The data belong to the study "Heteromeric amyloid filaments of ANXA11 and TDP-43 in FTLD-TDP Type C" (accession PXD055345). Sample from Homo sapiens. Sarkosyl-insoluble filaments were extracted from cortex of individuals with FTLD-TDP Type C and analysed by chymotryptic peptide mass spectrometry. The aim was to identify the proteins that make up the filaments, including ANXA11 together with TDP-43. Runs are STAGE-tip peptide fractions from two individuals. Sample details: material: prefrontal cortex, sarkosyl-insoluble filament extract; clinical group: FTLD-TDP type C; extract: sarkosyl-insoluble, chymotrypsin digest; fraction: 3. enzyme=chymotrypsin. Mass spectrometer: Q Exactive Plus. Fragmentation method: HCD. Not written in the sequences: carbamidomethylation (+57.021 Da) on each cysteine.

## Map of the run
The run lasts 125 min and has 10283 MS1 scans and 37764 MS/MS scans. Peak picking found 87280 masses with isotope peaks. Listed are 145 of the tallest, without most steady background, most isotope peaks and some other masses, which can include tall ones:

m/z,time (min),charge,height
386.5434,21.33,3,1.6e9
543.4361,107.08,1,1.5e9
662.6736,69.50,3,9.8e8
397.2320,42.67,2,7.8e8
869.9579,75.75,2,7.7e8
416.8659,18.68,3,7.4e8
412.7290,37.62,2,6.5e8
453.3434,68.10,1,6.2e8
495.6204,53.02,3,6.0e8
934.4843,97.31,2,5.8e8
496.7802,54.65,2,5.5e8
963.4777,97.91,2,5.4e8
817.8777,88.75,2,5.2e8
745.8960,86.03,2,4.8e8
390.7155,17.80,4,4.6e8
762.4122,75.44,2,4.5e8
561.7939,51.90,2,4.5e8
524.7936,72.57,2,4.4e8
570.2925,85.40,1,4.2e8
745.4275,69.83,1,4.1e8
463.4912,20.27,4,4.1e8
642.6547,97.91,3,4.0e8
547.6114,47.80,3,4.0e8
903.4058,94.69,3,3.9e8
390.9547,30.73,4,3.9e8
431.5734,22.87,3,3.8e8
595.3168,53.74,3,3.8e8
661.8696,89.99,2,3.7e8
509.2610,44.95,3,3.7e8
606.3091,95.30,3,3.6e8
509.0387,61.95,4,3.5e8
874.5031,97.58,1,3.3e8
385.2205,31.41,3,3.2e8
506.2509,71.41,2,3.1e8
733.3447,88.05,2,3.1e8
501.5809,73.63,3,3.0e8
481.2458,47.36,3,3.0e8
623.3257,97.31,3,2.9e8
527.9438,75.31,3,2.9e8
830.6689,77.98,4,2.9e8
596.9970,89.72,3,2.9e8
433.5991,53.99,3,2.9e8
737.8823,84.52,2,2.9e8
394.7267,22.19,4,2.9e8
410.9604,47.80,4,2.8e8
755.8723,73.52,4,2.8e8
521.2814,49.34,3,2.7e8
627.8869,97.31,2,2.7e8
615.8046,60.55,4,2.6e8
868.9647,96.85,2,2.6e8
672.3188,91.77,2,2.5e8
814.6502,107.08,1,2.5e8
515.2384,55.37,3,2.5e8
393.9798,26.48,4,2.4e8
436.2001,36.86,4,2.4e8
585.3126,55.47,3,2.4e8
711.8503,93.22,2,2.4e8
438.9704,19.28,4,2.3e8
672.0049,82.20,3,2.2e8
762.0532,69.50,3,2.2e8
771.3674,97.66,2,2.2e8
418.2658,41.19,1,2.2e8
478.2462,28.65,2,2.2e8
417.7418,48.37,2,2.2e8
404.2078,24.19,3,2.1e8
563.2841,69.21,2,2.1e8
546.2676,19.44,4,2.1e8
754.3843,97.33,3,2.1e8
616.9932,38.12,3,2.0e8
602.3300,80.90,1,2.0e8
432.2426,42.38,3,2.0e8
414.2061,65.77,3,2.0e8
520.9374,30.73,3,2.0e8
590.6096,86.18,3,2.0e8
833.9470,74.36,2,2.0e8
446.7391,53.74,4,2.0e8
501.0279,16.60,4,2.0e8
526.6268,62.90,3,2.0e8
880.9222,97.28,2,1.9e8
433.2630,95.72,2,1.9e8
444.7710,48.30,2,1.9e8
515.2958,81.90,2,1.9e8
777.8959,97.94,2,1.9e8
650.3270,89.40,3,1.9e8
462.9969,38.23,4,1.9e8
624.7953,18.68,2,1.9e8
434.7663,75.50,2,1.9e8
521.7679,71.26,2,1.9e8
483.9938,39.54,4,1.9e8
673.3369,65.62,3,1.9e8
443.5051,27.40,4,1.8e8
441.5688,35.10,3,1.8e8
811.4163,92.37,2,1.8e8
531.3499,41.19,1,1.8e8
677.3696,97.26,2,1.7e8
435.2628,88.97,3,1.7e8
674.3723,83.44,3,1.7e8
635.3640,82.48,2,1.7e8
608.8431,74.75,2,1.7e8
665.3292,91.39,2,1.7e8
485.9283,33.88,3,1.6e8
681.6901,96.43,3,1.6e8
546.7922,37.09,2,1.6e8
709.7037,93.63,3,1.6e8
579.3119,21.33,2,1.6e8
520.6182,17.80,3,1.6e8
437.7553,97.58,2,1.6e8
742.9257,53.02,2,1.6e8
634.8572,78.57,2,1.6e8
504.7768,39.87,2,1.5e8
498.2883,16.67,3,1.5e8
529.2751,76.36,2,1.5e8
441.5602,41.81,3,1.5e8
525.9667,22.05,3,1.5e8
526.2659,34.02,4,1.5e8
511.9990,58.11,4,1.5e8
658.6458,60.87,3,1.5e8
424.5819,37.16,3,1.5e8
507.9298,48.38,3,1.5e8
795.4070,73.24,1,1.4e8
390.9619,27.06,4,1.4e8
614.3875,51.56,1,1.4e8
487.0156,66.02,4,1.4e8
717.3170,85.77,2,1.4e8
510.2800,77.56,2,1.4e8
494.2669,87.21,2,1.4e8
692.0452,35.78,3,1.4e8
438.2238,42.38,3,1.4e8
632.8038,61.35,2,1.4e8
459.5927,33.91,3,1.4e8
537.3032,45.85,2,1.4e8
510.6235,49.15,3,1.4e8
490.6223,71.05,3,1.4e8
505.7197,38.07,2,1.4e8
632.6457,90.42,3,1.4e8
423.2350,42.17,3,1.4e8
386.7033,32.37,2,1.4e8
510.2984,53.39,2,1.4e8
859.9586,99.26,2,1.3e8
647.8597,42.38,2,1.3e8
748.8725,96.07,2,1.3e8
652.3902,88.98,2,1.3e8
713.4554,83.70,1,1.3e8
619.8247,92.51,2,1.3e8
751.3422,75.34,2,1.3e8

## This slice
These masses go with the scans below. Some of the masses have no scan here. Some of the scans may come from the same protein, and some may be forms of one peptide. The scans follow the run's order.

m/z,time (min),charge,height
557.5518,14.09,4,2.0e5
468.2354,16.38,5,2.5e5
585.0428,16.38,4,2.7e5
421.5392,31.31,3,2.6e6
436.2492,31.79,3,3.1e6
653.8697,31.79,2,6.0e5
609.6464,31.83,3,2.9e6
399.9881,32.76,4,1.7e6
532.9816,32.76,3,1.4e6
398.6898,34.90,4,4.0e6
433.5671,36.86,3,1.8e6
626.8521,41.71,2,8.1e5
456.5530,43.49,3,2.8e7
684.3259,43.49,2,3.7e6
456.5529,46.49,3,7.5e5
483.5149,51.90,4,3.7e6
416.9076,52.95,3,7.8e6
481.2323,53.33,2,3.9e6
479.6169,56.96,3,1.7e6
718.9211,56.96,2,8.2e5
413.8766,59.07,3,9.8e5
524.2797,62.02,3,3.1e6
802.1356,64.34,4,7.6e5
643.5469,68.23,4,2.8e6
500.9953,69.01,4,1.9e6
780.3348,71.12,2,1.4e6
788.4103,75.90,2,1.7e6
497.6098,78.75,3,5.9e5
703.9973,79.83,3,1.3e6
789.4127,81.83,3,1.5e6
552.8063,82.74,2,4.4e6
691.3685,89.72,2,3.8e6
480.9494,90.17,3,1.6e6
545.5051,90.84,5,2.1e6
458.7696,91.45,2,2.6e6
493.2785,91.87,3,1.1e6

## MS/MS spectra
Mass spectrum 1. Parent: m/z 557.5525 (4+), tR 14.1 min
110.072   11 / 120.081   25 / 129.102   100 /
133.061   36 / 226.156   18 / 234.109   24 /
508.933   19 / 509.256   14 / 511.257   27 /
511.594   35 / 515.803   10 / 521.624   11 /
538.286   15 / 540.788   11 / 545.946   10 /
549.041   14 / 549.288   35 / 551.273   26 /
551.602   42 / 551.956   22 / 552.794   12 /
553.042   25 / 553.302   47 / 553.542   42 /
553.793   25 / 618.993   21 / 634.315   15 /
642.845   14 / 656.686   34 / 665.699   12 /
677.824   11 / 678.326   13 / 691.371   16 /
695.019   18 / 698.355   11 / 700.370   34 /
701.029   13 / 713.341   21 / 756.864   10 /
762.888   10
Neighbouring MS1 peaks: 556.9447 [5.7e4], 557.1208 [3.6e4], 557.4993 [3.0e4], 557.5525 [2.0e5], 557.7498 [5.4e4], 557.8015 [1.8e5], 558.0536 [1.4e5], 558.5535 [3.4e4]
Likeliest peptide: unassigned

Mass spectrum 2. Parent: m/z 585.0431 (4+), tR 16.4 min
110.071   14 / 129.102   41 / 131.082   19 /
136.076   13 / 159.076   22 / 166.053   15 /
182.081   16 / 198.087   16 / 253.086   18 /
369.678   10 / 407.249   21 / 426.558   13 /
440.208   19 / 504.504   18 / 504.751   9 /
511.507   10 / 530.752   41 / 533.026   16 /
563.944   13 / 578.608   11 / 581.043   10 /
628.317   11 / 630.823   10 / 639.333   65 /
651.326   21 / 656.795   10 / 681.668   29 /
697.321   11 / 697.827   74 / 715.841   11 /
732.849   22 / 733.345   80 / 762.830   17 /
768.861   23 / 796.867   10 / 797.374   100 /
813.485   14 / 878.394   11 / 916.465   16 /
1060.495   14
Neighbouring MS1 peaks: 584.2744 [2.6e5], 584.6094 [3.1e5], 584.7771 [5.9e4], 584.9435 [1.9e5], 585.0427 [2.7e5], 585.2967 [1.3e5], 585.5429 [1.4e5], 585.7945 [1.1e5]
Likeliest peptide: IRSEKAKPDHDPNTRHCLY
Assignment confidence: 90%
Competing matches: none close
Source protein: 5'-3' exoribonuclease 1 (XRN1, Q8IZH2)
Identified fragments:
639.333	b(11)++
530.752	y(8)++
681.668	b(17)+++
407.249	b(7)++
762.830	y(12)++
182.081	y(1)+
813.485	b(7)+
1060.495	y(8)+
110.071	imm(H)
136.076	imm(Y)
426.558	b(11)+++
630.823	b(11)-NH3++
656.795	y(10)++

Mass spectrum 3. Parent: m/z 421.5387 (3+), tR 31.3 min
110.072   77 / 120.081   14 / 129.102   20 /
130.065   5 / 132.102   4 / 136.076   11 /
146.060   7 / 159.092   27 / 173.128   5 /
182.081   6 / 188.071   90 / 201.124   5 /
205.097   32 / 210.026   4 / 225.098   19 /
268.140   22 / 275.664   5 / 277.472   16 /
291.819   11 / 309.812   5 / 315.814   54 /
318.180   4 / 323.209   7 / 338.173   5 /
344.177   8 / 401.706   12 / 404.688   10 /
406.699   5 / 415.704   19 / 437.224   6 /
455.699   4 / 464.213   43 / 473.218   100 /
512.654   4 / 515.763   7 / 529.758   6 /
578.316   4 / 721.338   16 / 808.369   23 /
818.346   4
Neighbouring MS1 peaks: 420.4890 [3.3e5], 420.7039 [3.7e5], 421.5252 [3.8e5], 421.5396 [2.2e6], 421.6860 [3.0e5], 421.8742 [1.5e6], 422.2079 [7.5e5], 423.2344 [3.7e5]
Likeliest peptide: HSGPRGTHDLW
Assignment confidence: 99%
Competing matches: none close
Source protein: 1,4-alpha-glucan-branching enzyme (GBE1, Q04446)
Identified fragments:
473.218	b(9)++
110.072	imm(H)
464.213	b(9)-H2O++
205.097	y(1)+
159.092	imm(W)
268.140	b(5)++
415.704	b(8)++
225.098	b(2)+
529.758	b(10)++
338.173	b(7)-H2O++
406.699	b(8)-H2O++
318.180	y(2)+

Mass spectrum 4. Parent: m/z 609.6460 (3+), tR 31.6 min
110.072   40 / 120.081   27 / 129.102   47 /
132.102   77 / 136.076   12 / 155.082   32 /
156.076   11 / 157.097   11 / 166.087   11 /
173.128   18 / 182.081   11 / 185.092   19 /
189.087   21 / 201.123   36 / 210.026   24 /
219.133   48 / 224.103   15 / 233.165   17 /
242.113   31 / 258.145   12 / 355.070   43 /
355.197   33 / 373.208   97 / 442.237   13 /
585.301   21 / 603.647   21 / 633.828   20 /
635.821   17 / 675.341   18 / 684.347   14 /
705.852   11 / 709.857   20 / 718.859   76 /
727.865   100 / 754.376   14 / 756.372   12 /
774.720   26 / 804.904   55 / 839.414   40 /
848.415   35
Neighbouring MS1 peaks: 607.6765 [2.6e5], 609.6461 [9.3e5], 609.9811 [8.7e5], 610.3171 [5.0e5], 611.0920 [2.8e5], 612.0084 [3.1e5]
Likeliest peptide: STPRSGKSPSPSPTSPGSL
Assignment confidence: 90%
Competing matches: none close
Source protein: Serine/threonine-protein kinase DCLK1 (DCLK1, O15075)
Identified fragments:
727.865	b(15)++
373.208	y(4)+
132.102	y(1)+
718.859	b(15)-H2O++
804.904	b(17)++
219.133	y(2)+
839.414	b(18)-H2O++
201.123	y(2)-H2O+
848.415	b(18)++
355.197	y(4)-H2O+
155.082	int. PG
242.113	int. SPG
585.301	b(12)++
603.647	prec-H2O+++
189.087	b(2)+
633.828	b(13)++
185.092	int. SP
675.341	b(14)-H2O++
224.103	int. SPG-H2O
684.347	b(14)++
442.237	b(4)+
258.145	a(3)+
157.097	int. SP-CO

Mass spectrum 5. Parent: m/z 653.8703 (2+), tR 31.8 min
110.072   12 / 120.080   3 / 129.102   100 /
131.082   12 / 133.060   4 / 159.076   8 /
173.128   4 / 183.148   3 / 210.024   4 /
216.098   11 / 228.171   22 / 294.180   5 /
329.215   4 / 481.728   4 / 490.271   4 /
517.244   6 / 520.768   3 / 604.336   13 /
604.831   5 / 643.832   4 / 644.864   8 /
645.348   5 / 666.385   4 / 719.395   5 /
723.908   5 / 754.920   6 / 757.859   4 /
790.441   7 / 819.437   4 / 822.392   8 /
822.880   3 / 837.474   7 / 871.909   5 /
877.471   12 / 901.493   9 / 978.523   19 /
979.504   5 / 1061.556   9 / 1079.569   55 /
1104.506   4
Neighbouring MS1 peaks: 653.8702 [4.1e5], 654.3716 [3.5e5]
Likeliest peptide: VKTTSASRAVSSL
Assignment confidence: 99%
Competing matches: none close
Source protein: Serine/threonine-protein kinase DCLK1 (DCLK1, O15075)
Identified fragments:
1079.569	y(11)+
228.171	b(2)+
978.523	y(10)+
604.336	y(12)++
877.471	y(9)+
1061.556	y(11)-H2O+
644.864	prec-H2O++
790.441	y(8)+
645.348	prec-NH3++
719.395	y(7)+
329.215	b(3)+

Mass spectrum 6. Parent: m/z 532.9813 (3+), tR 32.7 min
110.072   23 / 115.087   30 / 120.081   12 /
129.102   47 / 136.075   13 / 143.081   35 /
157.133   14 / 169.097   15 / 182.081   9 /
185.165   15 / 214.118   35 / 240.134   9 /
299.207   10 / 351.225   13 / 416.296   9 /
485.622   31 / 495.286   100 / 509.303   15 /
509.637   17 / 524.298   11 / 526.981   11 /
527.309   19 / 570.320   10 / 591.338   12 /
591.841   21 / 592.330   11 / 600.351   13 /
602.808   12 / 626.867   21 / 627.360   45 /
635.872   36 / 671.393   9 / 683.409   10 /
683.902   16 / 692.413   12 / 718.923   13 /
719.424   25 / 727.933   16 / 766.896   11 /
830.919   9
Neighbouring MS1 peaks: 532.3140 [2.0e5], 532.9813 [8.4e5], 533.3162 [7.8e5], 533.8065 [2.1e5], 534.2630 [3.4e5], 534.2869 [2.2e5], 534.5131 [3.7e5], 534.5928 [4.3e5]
Likeliest peptide: AAAIAGAVRDREKRL
Assignment confidence: 90%
Competing matches: none close
Source protein: SH3 and multiple ankyrin repeat domains protein 2 (SHANK2, Q9UPX8)
Identified fragments:
627.360	y(11)-NH3++
635.872	y(11)++
214.118	b(3)+
143.081	b(2)+
485.622	y(13)+++
115.087	a(2)+
719.424	y(13)-NH3++
591.841	y(10)-NH3++
626.867	y(11)-H2O++
527.309	prec-NH3+++
509.637	y(14)+++ iso1
683.902	y(12)-NH3++
727.933	y(13)++
509.303	y(14)+++
718.923	y(13)-H2O++
600.351	y(10)++
351.225	y(5)++
692.413	y(12)++
526.981	prec-H2O+++
683.409	y(12)-H2O++
416.296	y(3)+

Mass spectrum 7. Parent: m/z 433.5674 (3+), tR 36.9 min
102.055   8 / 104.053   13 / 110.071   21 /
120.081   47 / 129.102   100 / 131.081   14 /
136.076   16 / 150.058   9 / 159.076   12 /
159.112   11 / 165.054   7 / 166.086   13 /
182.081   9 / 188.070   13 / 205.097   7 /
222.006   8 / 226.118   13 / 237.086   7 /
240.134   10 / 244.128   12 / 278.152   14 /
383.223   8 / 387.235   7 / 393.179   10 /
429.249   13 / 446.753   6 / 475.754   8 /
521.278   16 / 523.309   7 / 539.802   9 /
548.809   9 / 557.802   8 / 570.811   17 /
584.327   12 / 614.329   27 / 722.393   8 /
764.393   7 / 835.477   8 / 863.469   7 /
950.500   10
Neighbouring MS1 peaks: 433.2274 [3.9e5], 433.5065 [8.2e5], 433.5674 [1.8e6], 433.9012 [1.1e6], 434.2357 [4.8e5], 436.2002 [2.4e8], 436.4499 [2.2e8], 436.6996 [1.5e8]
Likeliest peptide: ASVLREHIDKM
Assignment confidence: 99%
Competing matches: none close
Source protein: Cytoplasmic dynein 1 light intermediate chain 2 (DYNC1LI2, O43237)
Identified fragments:
614.329	y(10)++
110.071	imm(H)
570.811	y(9)++
521.278	y(8)++
278.152	y(2)+
131.081	a(2)+
104.053	imm(M)
159.076	b(2)+
240.134	b(3)-H2O+
393.179	y(3)+
150.058	y(1)+
102.055	imm(E)

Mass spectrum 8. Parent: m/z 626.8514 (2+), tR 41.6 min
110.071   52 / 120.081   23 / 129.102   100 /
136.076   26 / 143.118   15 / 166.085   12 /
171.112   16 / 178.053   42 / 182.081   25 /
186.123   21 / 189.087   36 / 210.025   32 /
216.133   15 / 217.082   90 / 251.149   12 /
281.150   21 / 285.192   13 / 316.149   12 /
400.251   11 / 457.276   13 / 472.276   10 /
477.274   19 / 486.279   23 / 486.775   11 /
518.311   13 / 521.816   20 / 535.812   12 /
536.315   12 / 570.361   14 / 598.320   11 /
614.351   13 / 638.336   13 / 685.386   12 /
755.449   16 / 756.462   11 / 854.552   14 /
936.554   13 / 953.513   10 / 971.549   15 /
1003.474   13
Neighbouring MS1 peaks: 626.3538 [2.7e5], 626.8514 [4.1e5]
Likeliest peptide: SEVGKIASKAVY with an M+1 precursor
Assignment confidence: 99%
Competing matches: none close
Source protein: SH3 and multiple ankyrin repeat domains protein 2 (SHANK2, Q9UPX8)
Identified fragments:
217.082	b(2)+
189.087	a(2)+
136.076	imm(Y)
182.081	y(1)+
486.279	b(10)++
281.150	y(2)+
477.274	b(10)-H2O++
971.549	b(10)+
614.351	b(6)+
518.311	y(10)++
936.554	y(9)+
285.192	int. VGK
536.315	b(11)++ iso1
685.386	b(7)+
316.149	b(3)+
535.812	b(11)++

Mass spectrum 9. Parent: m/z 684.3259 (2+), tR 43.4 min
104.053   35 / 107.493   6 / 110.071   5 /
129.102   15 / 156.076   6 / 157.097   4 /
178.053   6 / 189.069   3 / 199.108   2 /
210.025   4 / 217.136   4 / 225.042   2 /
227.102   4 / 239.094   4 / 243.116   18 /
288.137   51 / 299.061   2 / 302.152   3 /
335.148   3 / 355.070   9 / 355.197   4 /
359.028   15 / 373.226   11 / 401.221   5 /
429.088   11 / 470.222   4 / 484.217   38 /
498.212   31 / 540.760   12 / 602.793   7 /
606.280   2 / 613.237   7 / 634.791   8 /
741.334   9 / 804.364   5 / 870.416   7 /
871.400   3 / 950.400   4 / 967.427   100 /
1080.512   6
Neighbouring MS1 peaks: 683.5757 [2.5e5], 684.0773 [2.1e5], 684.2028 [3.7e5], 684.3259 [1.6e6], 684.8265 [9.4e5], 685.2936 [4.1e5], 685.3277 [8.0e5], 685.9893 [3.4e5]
Likeliest peptide: VGMLPEKDCRY
Assignment confidence: 99%
Competing matches: none close
Source protein: Destrin (DSTN, P60981)
Identified fragments:
967.427	y(7)+
288.137	b(3)+
484.217	y(7)++
104.053	imm(M)
498.212	y(3)+
129.102	a(2)+
540.760	y(8)++
373.226	a(4)+
741.334	y(5)+
634.791	y(10)++
613.237	y(4)+
1080.512	y(8)+
401.221	b(4)+
950.400	y(7)-NH3+
470.222	int. PEKD
355.197	int. PEK
157.097	b(2)+
227.102	int. PE
302.152	int. GML
189.069	int. GM
606.280	y(9)++
199.108	int. PE-CO

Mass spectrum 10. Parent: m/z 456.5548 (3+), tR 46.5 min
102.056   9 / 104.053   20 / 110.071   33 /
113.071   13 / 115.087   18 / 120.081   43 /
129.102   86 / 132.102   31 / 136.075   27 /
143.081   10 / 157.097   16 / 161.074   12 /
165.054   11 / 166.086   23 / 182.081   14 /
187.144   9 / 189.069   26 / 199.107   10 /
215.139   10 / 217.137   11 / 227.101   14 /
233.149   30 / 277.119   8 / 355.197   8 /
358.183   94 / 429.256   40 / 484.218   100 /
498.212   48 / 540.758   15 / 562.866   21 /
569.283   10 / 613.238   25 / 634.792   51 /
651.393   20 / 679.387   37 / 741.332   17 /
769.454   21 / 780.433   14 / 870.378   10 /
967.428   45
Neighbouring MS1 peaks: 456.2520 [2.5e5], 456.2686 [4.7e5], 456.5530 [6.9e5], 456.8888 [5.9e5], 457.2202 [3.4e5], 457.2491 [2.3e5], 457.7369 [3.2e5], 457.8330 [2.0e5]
Same neutral mass as scan 9, in a different charge state, but 3 min later. The peaks in common include scan 9's b(2)+, y(3)+, y(4)+, y(5)+, y(7)+, y(7)++, y(8)++ and y(10)++.
Likeliest peptide: VGMLPEKDCRY
Assignment confidence: 99%
Competing matches: none close
Source protein: Destrin (DSTN, P60981)
Identified fragments:
484.218	y(7)++
129.102	a(2)+
634.792	y(10)++
498.212	y(3)+
967.428	y(7)+
136.075	imm(Y)
189.069	int. GM
613.238	y(4)+
104.053	imm(M)
741.332	y(5)+
157.097	b(2)+
540.758	y(8)++
182.081	y(1)+
227.101	int. PE
161.074	int. GM-CO
870.378	y(6)+
199.107	int. PE-CO
102.056	imm(E)
355.197	int. PEK

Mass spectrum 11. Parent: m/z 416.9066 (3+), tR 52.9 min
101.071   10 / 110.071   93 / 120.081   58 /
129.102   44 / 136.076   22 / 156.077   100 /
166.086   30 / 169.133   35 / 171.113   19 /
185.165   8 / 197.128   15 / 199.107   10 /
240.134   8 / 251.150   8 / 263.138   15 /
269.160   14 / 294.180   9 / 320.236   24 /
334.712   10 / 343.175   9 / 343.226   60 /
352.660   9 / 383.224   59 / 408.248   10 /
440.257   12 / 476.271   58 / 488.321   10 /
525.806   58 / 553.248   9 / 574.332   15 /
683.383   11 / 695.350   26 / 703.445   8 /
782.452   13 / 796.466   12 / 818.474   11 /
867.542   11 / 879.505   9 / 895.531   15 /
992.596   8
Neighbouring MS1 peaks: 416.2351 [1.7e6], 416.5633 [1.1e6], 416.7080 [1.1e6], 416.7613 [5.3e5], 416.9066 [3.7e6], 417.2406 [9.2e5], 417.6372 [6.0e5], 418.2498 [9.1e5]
Likeliest peptide: TPVIDRGIQLH
Assignment confidence: 99%
Competing matches: none close
Source protein: 1,4-alpha-glucan-branching enzyme (GBE1, Q04446)
Identified fragments:
156.077	y(1)+
110.071	imm(H)
383.224	y(10)+++
525.806	y(9)++
476.271	y(8)++
171.113	a(2)+
574.332	y(10)++
269.160	y(2)+
199.107	b(2)+
101.071	imm(Q)
251.150	y(2)-H2O+

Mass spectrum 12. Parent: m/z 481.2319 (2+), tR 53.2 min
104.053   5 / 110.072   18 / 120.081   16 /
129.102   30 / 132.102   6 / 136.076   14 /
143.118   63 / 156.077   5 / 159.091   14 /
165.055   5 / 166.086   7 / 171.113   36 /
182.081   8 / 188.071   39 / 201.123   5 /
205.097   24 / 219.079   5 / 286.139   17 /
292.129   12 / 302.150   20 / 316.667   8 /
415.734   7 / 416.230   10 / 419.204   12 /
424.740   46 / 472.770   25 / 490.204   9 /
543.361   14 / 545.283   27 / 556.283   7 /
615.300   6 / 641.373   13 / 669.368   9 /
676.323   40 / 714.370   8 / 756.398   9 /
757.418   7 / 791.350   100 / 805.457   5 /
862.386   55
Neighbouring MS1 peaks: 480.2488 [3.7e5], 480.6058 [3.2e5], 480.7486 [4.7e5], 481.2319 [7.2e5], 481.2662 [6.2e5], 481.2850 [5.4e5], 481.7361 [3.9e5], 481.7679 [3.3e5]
Likeliest peptide: VADMSRPW
Assignment confidence: 99%
Competing matches: none close
Source protein: Cytoplasmic dynein 1 light intermediate chain 2 (DYNC1LI2, O43237)
Identified fragments:
791.350	y(6)+
143.118	a(2)+
862.386	y(7)+
676.323	y(5)+
171.113	b(2)+
545.283	y(4)+
205.097	y(1)+
302.150	y(2)+
286.139	b(3)+
159.091	imm(W)
490.204	int. DMSR
219.079	int. MS
104.053	imm(M)

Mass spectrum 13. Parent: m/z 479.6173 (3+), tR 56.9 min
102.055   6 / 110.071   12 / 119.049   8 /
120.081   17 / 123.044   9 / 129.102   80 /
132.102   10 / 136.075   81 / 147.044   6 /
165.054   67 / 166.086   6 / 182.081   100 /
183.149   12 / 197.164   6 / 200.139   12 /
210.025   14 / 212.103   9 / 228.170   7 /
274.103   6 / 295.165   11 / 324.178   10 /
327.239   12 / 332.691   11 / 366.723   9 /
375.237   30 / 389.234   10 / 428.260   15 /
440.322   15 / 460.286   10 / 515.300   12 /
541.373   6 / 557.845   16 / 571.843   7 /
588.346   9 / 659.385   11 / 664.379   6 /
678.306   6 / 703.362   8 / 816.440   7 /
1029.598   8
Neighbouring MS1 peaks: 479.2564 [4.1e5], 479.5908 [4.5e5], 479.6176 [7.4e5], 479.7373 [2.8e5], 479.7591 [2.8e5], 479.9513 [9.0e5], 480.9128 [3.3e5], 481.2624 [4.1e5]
Likeliest peptide: KVVITSKSGEILY
Assignment confidence: 99%
Competing matches: none close
Source protein: 1,4-alpha-glucan-branching enzyme (GBE1, Q04446)
Identified fragments:
182.081	y(1)+
136.075	imm(Y)
440.322	b(4)+
327.239	b(3)+
515.300	b(10)++
295.165	y(2)+
1029.598	b(10)+
571.843	b(11)++
228.170	b(2)+
274.103	int. SGE
102.055	imm(E)
541.373	b(5)+

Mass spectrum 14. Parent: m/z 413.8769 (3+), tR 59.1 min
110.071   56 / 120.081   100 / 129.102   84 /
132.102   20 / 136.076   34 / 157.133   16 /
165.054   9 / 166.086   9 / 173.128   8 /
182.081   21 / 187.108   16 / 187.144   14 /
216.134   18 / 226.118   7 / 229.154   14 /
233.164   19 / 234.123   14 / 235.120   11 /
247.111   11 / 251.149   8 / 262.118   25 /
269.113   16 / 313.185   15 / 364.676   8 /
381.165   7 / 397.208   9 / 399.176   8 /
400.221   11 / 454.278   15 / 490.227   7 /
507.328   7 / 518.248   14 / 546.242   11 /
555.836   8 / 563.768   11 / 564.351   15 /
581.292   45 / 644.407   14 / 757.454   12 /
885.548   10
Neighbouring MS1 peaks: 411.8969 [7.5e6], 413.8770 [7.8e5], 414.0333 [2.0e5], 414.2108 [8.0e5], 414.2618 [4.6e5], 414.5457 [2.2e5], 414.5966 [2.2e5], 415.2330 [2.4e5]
Likeliest peptide: IFNFHPSKSY
Assignment confidence: 99%
Competing matches: none close
Source protein: 1,4-alpha-glucan-branching enzyme (GBE1, Q04446)
Identified fragments:
120.081	imm(F)
110.071	imm(H)
581.292	y(5)+
136.076	imm(Y)
262.118	int. FN
182.081	y(1)+
233.164	a(2)+
216.134	int. SK
269.113	y(2)+
313.185	int. PSK
234.123	int. FN-CO
546.242	int. FNFH
235.120	int. HP
400.221	int. PSKS
563.768	y(9)++
397.208	y(3)+
399.176	int. NFH

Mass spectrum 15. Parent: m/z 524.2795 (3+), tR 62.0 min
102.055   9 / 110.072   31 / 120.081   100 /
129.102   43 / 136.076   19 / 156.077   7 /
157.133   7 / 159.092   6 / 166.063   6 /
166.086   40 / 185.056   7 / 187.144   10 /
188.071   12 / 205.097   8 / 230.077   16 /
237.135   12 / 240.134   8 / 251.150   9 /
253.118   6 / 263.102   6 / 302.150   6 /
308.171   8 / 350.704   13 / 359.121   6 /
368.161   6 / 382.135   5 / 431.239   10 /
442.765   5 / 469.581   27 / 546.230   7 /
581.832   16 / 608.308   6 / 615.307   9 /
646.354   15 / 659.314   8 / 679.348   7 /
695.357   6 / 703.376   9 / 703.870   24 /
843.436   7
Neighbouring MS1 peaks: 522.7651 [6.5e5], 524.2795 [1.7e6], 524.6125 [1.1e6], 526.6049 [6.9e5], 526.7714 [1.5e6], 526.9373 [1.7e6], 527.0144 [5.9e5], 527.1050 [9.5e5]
Likeliest peptide: DNEKKIAILHENF
Assignment confidence: 99%
Competing matches: none close
Source protein: Cytoplasmic dynein 1 light intermediate chain 2 (DYNC1LI2, O43237)
Identified fragments:
120.081	imm(F)
166.086	y(1)+
110.072	imm(H)
581.832	b(10)++
230.077	b(2)+
646.354	b(11)++
703.376	b(12)++
615.307	b(5)+
251.150	int. LH
102.055	imm(E)
659.314	y(5)+
843.436	y(7)+
546.230	y(4)+
263.102	y(2)-NH3+
359.121	b(3)+

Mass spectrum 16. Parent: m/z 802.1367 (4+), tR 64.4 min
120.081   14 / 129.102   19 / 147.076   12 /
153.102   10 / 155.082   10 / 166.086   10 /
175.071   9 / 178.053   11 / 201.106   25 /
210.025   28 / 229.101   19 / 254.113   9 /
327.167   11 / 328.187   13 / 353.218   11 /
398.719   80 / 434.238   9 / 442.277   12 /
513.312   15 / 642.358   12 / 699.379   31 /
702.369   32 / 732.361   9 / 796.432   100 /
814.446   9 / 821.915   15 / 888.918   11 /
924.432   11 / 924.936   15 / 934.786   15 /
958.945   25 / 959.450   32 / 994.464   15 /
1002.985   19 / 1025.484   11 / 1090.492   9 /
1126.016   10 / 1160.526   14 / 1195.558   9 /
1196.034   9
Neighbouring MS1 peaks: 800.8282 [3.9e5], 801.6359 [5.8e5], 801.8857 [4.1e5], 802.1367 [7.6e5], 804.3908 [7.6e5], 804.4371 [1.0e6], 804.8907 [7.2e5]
Likeliest peptide: SSPMPSATPREPENHFVGGAEASAPGEAGRPL with an M+2 precursor
Assignment confidence: 85%
Competing matches: none close
Source protein: SH3 and multiple ankyrin repeat domains protein 2 (SHANK2, Q9UPX8)
Identified fragments:
796.432	y(8)+
398.719	y(8)++
699.379	y(7)+
201.106	int. PM-CO
229.101	int. PM
513.312	y(5)+
1160.526	b(23)-NH3++
120.081	imm(F)
642.358	y(6)+
147.076	a(2)+
442.277	y(4)+
1025.484	b(20)++
327.167	int. ASAP
155.082	int. PG
1196.034	b(24)-NH3++
175.071	b(2)+
254.113	b(3)-H2O+
434.238	y(9)++

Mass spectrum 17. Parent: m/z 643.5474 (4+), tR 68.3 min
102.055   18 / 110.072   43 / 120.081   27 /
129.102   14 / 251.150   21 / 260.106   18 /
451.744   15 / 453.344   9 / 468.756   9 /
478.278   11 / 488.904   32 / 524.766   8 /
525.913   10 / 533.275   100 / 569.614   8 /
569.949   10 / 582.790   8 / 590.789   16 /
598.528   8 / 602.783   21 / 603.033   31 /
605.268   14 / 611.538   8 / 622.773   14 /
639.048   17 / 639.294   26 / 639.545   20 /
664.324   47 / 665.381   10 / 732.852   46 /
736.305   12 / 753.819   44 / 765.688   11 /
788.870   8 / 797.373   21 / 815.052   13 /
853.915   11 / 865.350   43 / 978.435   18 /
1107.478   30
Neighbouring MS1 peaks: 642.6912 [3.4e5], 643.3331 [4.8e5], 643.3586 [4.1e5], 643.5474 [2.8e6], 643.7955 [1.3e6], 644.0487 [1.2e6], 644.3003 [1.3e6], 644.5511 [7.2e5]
Likeliest peptide: (+42.01)-SFGRDMELEHFDERDKAQRY
Assignment confidence: 99%
Competing matches: none close
Source protein: Serine/threonine-protein kinase DCLK1 (DCLK1, O15075)
Identified fragments:
533.275	y(8)++
664.324	y(10)++
732.852	y(11)++
753.819	b(12)++
865.350	b(7)+
110.072	imm(H)
488.904	y(11)+++
1107.478	b(9)+
120.081	imm(F)
639.294	prec-NH3++++
797.373	y(12)++
639.545	prec-NH3++++ iso1
102.055	a(1)+
978.435	b(8)+
639.048	prec-H2O++++
590.789	y(9)++
605.268	b(5)+
622.773	b(10)++
736.305	b(6)+
853.915	y(13)++
765.688	y(18)+++
569.949	y(13)+++ iso1
468.756	y(7)++
569.614	y(13)+++
524.766	y(8)-NH3++

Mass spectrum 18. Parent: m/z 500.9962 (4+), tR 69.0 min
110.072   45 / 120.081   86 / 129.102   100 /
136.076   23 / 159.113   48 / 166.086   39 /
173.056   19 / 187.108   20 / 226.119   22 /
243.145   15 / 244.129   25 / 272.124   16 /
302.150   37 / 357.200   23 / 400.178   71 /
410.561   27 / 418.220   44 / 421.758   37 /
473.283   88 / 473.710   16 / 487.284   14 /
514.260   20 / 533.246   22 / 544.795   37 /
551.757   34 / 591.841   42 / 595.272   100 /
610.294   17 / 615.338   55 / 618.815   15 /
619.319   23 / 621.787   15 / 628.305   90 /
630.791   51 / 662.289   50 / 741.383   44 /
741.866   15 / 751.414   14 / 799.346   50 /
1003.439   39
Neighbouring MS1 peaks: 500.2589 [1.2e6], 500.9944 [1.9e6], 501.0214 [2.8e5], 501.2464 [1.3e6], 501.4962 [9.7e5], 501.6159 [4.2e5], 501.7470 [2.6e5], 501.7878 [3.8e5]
Likeliest peptide: DGVNKNIASVGFHEDGRW
Assignment confidence: 99%
Competing matches: none close
Source protein: Target of rapamycin complex subunit LST8 (MLST8, Q9BVC4)
Identified fragments:
595.272	y(10)++
628.305	b(6)+
120.081	imm(F)
400.178	y(6)++
630.791	y(11)++
799.346	y(6)+
662.289	y(5)+
159.113	int. SV-CO
110.072	imm(H)
741.383	b(7)+
418.220	y(3)+
1003.439	y(8)+
551.757	y(9)++
244.129	a(3)+
533.246	y(4)+
187.108	int. SV
514.260	b(5)+
173.056	b(2)+
610.294	b(6)-H2O+
272.124	b(3)+
473.710	y(7)++
243.145	int. NK
621.787	y(11)-H2O++

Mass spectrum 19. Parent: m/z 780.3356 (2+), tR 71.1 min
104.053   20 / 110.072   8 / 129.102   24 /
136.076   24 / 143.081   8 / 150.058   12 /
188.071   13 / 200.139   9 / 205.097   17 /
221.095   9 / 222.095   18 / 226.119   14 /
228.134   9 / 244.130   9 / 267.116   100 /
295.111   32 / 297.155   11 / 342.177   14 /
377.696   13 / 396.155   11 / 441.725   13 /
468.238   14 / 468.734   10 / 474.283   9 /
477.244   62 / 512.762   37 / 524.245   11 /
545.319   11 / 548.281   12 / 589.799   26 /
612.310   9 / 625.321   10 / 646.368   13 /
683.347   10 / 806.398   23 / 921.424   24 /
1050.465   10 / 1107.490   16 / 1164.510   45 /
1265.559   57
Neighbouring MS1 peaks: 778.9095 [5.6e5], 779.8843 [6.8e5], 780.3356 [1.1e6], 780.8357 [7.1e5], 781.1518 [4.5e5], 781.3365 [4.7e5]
Likeliest peptide: MYTGGEDCTARIW
Assignment confidence: 99%
Competing matches: none close
Source protein: Target of rapamycin complex subunit LST8 (MLST8, Q9BVC4)
Identified fragments:
267.116	a(2)+
1265.559	y(11)+
1164.510	y(10)+
295.111	b(2)+
921.424	y(7)+
136.076	imm(Y)
806.398	y(6)+
104.053	imm(M)
205.097	y(1)+
1107.490	y(9)+
646.368	y(5)+
545.319	y(4)+
396.155	b(3)+
1050.465	y(8)+
474.283	y(3)+

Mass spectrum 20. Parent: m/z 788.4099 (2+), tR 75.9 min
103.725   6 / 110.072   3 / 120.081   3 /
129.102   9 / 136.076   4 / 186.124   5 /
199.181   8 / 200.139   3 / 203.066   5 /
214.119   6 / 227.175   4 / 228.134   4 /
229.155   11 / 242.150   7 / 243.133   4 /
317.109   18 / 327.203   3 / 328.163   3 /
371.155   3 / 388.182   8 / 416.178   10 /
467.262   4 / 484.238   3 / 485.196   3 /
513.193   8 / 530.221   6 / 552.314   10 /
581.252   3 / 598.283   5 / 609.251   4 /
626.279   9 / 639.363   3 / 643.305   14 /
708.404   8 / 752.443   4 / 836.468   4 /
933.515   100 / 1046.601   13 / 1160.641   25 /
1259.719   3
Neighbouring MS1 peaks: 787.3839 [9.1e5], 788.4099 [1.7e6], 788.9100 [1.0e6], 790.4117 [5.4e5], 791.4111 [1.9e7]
Likeliest peptide: SDNVNLPQGVRTIY
Assignment confidence: 99%
Competing matches: none close
Source protein: Serine/threonine-protein kinase DCLK1 (DCLK1, O15075) (or a close relative)
Identified fragments:
933.515	y(8)+
1160.641	y(10)+
317.109	b(3)+
643.305	b(6)+
1046.601	y(9)+
552.314	y(4)+
416.178	b(4)+
626.279	b(6)-NH3+
388.182	a(4)+
513.193	b(5)-NH3+
708.404	y(6)+
530.221	b(5)+
214.119	int. NV
186.124	int. NV-CO
203.066	b(2)+
467.262	y(8)++
228.134	int. NL
136.076	imm(Y)
836.468	y(7)+
1259.719	y(11)+
327.203	int. VNL
328.163	int. NVN
200.139	int. NL-CO

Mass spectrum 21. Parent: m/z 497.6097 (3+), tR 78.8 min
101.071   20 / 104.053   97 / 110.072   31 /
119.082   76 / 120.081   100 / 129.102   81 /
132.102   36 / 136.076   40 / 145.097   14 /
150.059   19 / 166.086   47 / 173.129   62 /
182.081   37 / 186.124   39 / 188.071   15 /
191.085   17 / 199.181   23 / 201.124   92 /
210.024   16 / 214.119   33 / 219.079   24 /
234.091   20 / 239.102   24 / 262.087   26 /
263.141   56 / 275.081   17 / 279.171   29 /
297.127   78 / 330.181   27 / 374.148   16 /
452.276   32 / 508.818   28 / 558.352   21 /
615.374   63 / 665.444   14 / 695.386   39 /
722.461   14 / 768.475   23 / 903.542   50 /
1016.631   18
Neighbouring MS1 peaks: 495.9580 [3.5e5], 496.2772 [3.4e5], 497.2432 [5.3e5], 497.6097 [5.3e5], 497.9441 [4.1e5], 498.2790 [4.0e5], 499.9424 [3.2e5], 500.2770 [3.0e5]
Likeliest peptide: TCNVLPRIKGLGY
Assignment confidence: 99%
Competing matches: none close
Source protein: 1,4-alpha-glucan-branching enzyme (GBE1, Q04446)
Identified fragments:
615.374	y(11)++
903.542	y(8)+
136.076	imm(Y)
695.386	y(12)++
182.081	y(1)+
452.276	y(8)++
508.818	y(9)++
262.087	b(2)+
239.102	y(2)+
558.352	y(10)++
234.091	a(2)+
1016.631	y(9)+
374.148	int. CNV
665.444	int. PRIKGL

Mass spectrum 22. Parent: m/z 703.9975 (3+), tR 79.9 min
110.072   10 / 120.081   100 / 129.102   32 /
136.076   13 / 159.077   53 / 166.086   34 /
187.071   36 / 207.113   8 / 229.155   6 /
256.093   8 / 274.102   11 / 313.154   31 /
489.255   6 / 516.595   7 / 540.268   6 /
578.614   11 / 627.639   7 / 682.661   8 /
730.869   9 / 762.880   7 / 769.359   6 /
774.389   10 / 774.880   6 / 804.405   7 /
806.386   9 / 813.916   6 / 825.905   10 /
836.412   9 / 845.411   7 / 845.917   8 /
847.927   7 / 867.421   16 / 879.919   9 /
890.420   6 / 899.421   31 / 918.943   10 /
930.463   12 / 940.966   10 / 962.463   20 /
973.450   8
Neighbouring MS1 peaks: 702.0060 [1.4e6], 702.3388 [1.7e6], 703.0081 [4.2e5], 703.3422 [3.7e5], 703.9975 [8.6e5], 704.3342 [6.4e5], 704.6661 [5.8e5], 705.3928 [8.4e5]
Likeliest peptide: DASFETKESRKEELM(+15.99)FF
Assignment confidence: 90%
Competing matches: none close
Source protein: Destrin (DSTN, P60981)
Identified fragments:
120.081	imm(F)
159.077	a(2)+
187.071	b(2)+
166.086	y(1)+
899.421	b(15)++
313.154	y(2)+
962.463	y(15)++
930.463	y(15)-CH4SO++
274.102	b(3)+
918.943	y(14)++
825.905	b(14)++
836.412	y(13)-H2O++
682.661	prec-CH4SO+++
845.917	y(13)++ iso1
256.093	b(3)-H2O+
845.411	y(13)++
769.359	b(13)++
890.420	b(15)-H2O++

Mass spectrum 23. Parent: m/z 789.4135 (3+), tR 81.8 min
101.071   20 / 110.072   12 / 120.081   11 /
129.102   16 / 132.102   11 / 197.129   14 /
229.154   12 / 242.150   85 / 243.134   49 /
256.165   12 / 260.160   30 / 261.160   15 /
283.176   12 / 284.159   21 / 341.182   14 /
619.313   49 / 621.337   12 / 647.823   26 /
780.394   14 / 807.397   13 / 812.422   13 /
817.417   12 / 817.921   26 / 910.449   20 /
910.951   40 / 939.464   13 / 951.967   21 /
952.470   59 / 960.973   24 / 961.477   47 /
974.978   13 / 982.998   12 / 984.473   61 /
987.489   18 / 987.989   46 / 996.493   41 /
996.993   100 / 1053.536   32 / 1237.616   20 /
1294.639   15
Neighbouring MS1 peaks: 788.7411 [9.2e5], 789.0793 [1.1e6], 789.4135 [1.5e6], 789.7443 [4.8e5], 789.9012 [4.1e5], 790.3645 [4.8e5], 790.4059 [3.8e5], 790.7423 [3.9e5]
Likeliest peptide: LLEHQADINVRTQDGETALQL with an M+2 precursor
Assignment confidence: 90%
Competing matches: none close
Source protein: Rabankyrin-5 (ANKFY1, Q9P2R3)
Identified fragments:
996.993	b(18)++ iso1
242.150	y(2)-H2O+
952.470	b(17)-H2O++ iso1
243.134	y(2)-NH3+
961.477	b(17)++ iso1
987.989	b(18)-H2O++ iso1
996.493	b(18)++
910.951	b(16)++ iso1
260.160	y(2)+
817.921	b(14)++ iso1
960.973	b(17)++
951.967	b(17)-H2O++
910.449	b(16)++
101.071	imm(Q)
987.489	b(18)-H2O++
807.397	b(7)+
110.072	imm(H)
817.417	b(14)++
621.337	b(5)+
132.102	y(1)+

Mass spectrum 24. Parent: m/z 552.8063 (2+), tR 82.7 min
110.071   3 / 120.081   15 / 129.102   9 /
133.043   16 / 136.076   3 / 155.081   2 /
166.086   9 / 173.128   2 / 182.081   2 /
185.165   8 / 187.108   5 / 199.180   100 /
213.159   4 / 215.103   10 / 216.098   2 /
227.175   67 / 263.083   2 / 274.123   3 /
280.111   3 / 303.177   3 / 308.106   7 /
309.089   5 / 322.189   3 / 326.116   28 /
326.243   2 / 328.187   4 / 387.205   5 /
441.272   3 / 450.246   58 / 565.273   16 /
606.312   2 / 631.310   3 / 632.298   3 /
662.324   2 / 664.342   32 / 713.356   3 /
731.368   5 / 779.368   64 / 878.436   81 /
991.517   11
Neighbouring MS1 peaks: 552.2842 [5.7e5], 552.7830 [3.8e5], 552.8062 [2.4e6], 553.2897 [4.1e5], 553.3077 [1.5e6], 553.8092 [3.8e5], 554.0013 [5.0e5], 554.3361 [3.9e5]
Likeliest peptide: LLVDVDQRF
Assignment confidence: 99%
Competing matches: none close
Source protein: Serine/threonine-protein kinase DCLK1 (DCLK1, O15075)
Identified fragments:
199.180	a(2)+
878.436	y(7)+
227.175	b(2)+
779.368	y(6)+
450.246	y(3)+
664.342	y(5)+
565.273	y(4)+
120.081	imm(F)
991.517	y(8)+
215.103	int. VD
166.086	y(1)+
185.165	int. LV-CO
187.108	int. VD-CO
328.187	int. LVD
213.159	int. LV
322.189	y(2)+
441.272	b(4)+
326.243	b(3)+

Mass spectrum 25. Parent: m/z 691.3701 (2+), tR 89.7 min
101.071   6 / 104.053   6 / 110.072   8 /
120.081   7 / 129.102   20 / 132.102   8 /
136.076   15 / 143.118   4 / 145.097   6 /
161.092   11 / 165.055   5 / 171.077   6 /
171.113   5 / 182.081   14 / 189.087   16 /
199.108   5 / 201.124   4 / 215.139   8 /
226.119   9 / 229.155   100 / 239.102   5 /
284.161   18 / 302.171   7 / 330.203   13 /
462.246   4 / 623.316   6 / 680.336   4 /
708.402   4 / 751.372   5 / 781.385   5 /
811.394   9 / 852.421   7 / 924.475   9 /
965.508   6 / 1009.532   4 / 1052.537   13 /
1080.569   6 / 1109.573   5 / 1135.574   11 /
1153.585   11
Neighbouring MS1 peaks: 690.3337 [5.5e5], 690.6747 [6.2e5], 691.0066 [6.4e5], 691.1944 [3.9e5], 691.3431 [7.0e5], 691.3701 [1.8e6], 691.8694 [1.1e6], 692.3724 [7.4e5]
Likeliest peptide: TSLADSVHLQTPL
Assignment confidence: 99%
Competing matches: none close
Source protein: Rabankyrin-5 (ANKFY1, Q9P2R3)
Identified fragments:
229.155	y(2)+
284.161	b(3)-H2O+
189.087	b(2)+
1052.537	b(10)+
330.203	y(3)+
161.092	a(2)+
1135.574	b(11)-H2O+
1153.585	b(11)+
924.475	b(9)+
811.394	b(8)+
110.072	imm(H)
132.102	y(1)+
302.171	b(3)+
1080.569	y(10)+
101.071	imm(Q)
171.077	b(2)-H2O+
199.108	int. TP
171.113	int. TP-CO
708.402	y(6)+
1009.532	y(9)+
201.124	int. SL

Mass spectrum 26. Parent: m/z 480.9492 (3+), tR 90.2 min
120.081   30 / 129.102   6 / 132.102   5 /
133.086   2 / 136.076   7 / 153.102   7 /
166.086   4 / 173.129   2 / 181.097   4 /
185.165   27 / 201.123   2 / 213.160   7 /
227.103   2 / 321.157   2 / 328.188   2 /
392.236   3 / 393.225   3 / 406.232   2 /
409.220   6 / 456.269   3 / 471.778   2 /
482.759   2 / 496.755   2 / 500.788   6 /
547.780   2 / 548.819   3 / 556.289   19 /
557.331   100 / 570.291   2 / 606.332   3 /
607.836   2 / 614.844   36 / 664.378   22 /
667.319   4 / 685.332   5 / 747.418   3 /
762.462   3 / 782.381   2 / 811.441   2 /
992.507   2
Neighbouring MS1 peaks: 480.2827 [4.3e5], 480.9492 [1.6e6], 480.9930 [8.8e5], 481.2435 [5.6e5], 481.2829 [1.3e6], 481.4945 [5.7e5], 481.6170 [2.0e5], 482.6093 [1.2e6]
Likeliest peptide: IVDPLRSGFPRAL
Assignment confidence: 90%
Competing matches: none close
Source protein: Proteasome inhibitor PI31 subunit (PSMF1, Q92530)
Identified fragments:
557.331	y(10)++
614.844	y(11)++
120.081	imm(F)
185.165	a(2)+
664.378	y(12)++
213.160	b(2)+
132.102	y(1)+
606.332	y(11)-NH3++
548.819	y(10)-NH3++
747.418	y(7)+
328.188	b(3)+

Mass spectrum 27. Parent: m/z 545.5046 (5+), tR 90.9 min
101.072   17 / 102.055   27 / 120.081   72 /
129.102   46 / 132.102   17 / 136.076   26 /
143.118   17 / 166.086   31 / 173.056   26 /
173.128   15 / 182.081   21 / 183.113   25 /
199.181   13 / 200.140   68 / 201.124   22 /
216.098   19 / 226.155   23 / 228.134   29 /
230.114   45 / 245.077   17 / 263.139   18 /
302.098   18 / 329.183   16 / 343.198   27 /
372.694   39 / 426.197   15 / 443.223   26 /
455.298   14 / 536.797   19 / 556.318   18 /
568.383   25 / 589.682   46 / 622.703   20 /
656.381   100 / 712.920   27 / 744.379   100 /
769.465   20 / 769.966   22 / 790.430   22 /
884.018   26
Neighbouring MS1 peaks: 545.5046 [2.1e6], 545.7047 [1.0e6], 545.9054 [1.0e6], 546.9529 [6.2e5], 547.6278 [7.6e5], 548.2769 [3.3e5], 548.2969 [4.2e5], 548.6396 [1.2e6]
Likeliest peptide: NLTGGIGDEVTQLIPKTKIPAHTRY with an M+1 precursor
Assignment confidence: 90%
Competing matches: none close
Source protein: Target of rapamycin complex subunit LST8 (MLST8, Q9BVC4)
Identified fragments:
744.379	y(6)+
656.381	y(11)++
200.140	a(2)+
589.682	y(15)+++
230.114	int. TQ
372.694	y(6)++
228.134	b(2)+
343.198	int. TQL
102.055	imm(E)
712.920	y(12)++
443.223	b(5)+
173.056	int. GD
884.018	y(15)++
136.076	imm(Y)
183.113	int. VT-H2O
568.383	int. PKTKI
226.155	int. PK
201.124	int. VT
769.966	y(13)++ iso1
182.081	y(1)+
622.703	y(16)+++
769.465	y(13)++
216.098	int. TGG
302.098	int. GDE
101.072	imm(Q)
245.077	int. DE
329.183	b(3)+
426.197	b(5)-NH3+
173.128	int. VT-CO
455.298	int. PKTK

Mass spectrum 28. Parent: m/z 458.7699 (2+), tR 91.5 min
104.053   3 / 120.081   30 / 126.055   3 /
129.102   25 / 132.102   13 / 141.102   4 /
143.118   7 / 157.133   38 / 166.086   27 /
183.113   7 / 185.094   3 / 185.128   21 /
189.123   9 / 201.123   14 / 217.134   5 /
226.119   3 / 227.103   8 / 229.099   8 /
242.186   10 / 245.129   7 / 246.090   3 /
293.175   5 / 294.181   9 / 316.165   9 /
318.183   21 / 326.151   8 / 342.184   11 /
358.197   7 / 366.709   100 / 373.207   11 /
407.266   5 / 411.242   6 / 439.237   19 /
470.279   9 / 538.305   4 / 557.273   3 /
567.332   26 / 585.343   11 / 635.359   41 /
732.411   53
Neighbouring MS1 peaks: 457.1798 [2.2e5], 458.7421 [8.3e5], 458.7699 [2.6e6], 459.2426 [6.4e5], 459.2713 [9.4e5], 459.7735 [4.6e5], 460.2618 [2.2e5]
Likeliest peptide: LAPPMLKF
Assignment confidence: 99%
Competing matches: none close
Source protein: SH3 and multiple ankyrin repeat domains protein 2 (SHANK2, Q9UPX8)
Identified fragments:
366.709	y(6)++
732.411	y(6)+
635.359	y(5)+
157.133	a(2)+
120.081	imm(F)
166.086	y(1)+
567.332	int. PPMLK
318.183	y(5)++
185.128	b(2)+
439.237	int. PPML
342.184	int. PML
242.186	int. LK
294.181	y(2)+
470.279	int. PMLK
326.151	int. PPM
229.099	int. PM
358.197	y(6)-NH3++
407.266	y(3)+
538.305	y(4)+
104.053	imm(M)

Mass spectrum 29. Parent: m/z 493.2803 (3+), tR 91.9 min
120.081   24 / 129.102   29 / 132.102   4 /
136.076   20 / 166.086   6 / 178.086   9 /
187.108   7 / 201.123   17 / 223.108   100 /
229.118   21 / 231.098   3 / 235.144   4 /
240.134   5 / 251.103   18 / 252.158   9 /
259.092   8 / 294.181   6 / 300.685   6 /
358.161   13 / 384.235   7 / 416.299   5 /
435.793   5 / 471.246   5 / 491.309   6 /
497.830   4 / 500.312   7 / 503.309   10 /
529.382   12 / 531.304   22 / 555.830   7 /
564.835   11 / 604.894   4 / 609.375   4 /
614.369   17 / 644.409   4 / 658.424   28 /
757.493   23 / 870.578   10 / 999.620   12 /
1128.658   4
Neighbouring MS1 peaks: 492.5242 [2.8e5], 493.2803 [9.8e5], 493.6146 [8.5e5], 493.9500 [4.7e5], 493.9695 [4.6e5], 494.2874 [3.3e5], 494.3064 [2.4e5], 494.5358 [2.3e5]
Likeliest peptide: SYVEELVEIRKL
Assignment confidence: 99%
Competing matches: none close
Source protein: Differentially expressed in FDCP 8 homolog (DEF8, Q6ZN54)
Identified fragments:
223.108	a(2)+
658.424	y(5)+
757.493	y(6)+
229.118	int. VE
136.076	imm(Y)
251.103	b(2)+
614.369	y(10)++
201.123	int. VE-CO
358.161	int. VEE
529.382	y(4)+
999.620	y(8)+
564.835	y(9)++
870.578	y(7)+
259.092	int. EE
555.830	y(9)-H2O++
500.312	y(8)++
491.309	y(8)-H2O++
471.246	int. VEEL
416.299	y(3)+
435.793	y(7)++
132.102	y(1)+
1128.658	y(9)+
231.098	int. EE-CO

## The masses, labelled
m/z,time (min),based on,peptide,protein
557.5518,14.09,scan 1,unassigned,-
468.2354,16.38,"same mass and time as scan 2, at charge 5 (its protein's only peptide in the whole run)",IRSEKAKPDHDPNTRHCLY,XRN1 (rests on one peptide)
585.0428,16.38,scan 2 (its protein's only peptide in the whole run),IRSEKAKPDHDPNTRHCLY,XRN1 (rests on one peptide)
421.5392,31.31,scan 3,HSGPRGTHDLW,GBE1
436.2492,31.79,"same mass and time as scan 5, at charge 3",VKTTSASRAVSSL,DCLK1
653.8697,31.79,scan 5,VKTTSASRAVSSL,DCLK1
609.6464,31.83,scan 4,STPRSGKSPSPSPTSPGSL,DCLK1
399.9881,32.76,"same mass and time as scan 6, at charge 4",AAAIAGAVRDREKRL,SHANK2
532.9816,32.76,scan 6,AAAIAGAVRDREKRL,SHANK2
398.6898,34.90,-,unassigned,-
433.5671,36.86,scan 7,ASVLREHIDKM,DYNC1LI2
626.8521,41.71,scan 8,SEVGKIASKAVY with an M+1 precursor,SHANK2
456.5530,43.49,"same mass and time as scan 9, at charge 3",VGMLPEKDCRY,DSTN
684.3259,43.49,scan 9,VGMLPEKDCRY,DSTN
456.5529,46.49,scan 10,VGMLPEKDCRY,DSTN
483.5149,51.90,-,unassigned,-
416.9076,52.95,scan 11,TPVIDRGIQLH,GBE1
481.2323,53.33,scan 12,VADMSRPW,DYNC1LI2
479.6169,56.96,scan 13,KVVITSKSGEILY,GBE1
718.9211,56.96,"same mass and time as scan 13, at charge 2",KVVITSKSGEILY,GBE1
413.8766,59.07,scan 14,IFNFHPSKSY,GBE1
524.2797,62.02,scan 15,DNEKKIAILHENF,DYNC1LI2
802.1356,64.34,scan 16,SSPMPSATPREPENHFVGGAEASAPGEAGRPL with an M+2 precursor,SHANK2
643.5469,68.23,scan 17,(+42.01)-SFGRDMELEHFDERDKAQRY,DCLK1
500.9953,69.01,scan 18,DGVNKNIASVGFHEDGRW,MLST8
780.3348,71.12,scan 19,MYTGGEDCTARIW,MLST8
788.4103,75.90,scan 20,SDNVNLPQGVRTIY,DCLK1 (or a close relative)
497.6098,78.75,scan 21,TCNVLPRIKGLGY,GBE1
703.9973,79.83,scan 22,DASFETKESRKEELM(+15.99)FF,DSTN
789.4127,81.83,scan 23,LLEHQADINVRTQDGETALQL with an M+2 precursor,ANKFY1
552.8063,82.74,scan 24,LLVDVDQRF,DCLK1
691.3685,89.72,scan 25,TSLADSVHLQTPL,ANKFY1
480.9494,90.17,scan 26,IVDPLRSGFPRAL,PSMF1
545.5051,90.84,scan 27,NLTGGIGDEVTQLIPKTKIPAHTRY with an M+1 precursor,MLST8
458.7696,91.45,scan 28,LAPPMLKF,SHANK2
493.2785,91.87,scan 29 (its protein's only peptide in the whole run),SYVEELVEIRKL,DEF8 (rests on one peptide)

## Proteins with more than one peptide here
- Scans 3, 11, 13, 14 and 21: 5 peptides of 1,4-alpha-glucan-branching enzyme (GBE1, Q04446). These scans cover residues 143-155, 220-232, 312-322, 510-520 and 624-633 of its 702 residues.
- Scans 4, 5, 17, 20 and 24: 5 peptides of Serine/threonine-protein kinase DCLK1 (DCLK1, O15075). These scans cover residues 2-21, 96-109, 154-166, 323-341 and 628-636 of its 740 residues. 1 of the peptides could also come from a close relative.
- Scans 6, 8, 16 and 28: 4 peptides of SH3 and multiple ankyrin repeat domains protein 2 (SHANK2, Q9UPX8). These scans cover residues 867-874, 990-1001, 1079-1093 and 1142-1173 of its 1849 residues.
- Scans 7, 12 and 15: 3 peptides of Cytoplasmic dynein 1 light intermediate chain 2 (DYNC1LI2, O43237). These scans cover residues 136-143, 153-163 and 315-327 of its 492 residues.
- Scans 9, 10 and 22: 2 peptides of Destrin (DSTN, P60981). These scans cover residues 72-82 and 86-102 of its 165 residues.
- Scans 18, 19 and 27: 3 peptides of Target of rapamycin complex subunit LST8 (MLST8, Q9BVC4). These scans cover residues 82-112 and 198-222 of its 326 residues.
- Scans 23 and 25: 2 peptides of Rabankyrin-5 (ANKFY1, Q9P2R3). These scans cover residues 535-547 and 641-661 of its 1169 residues.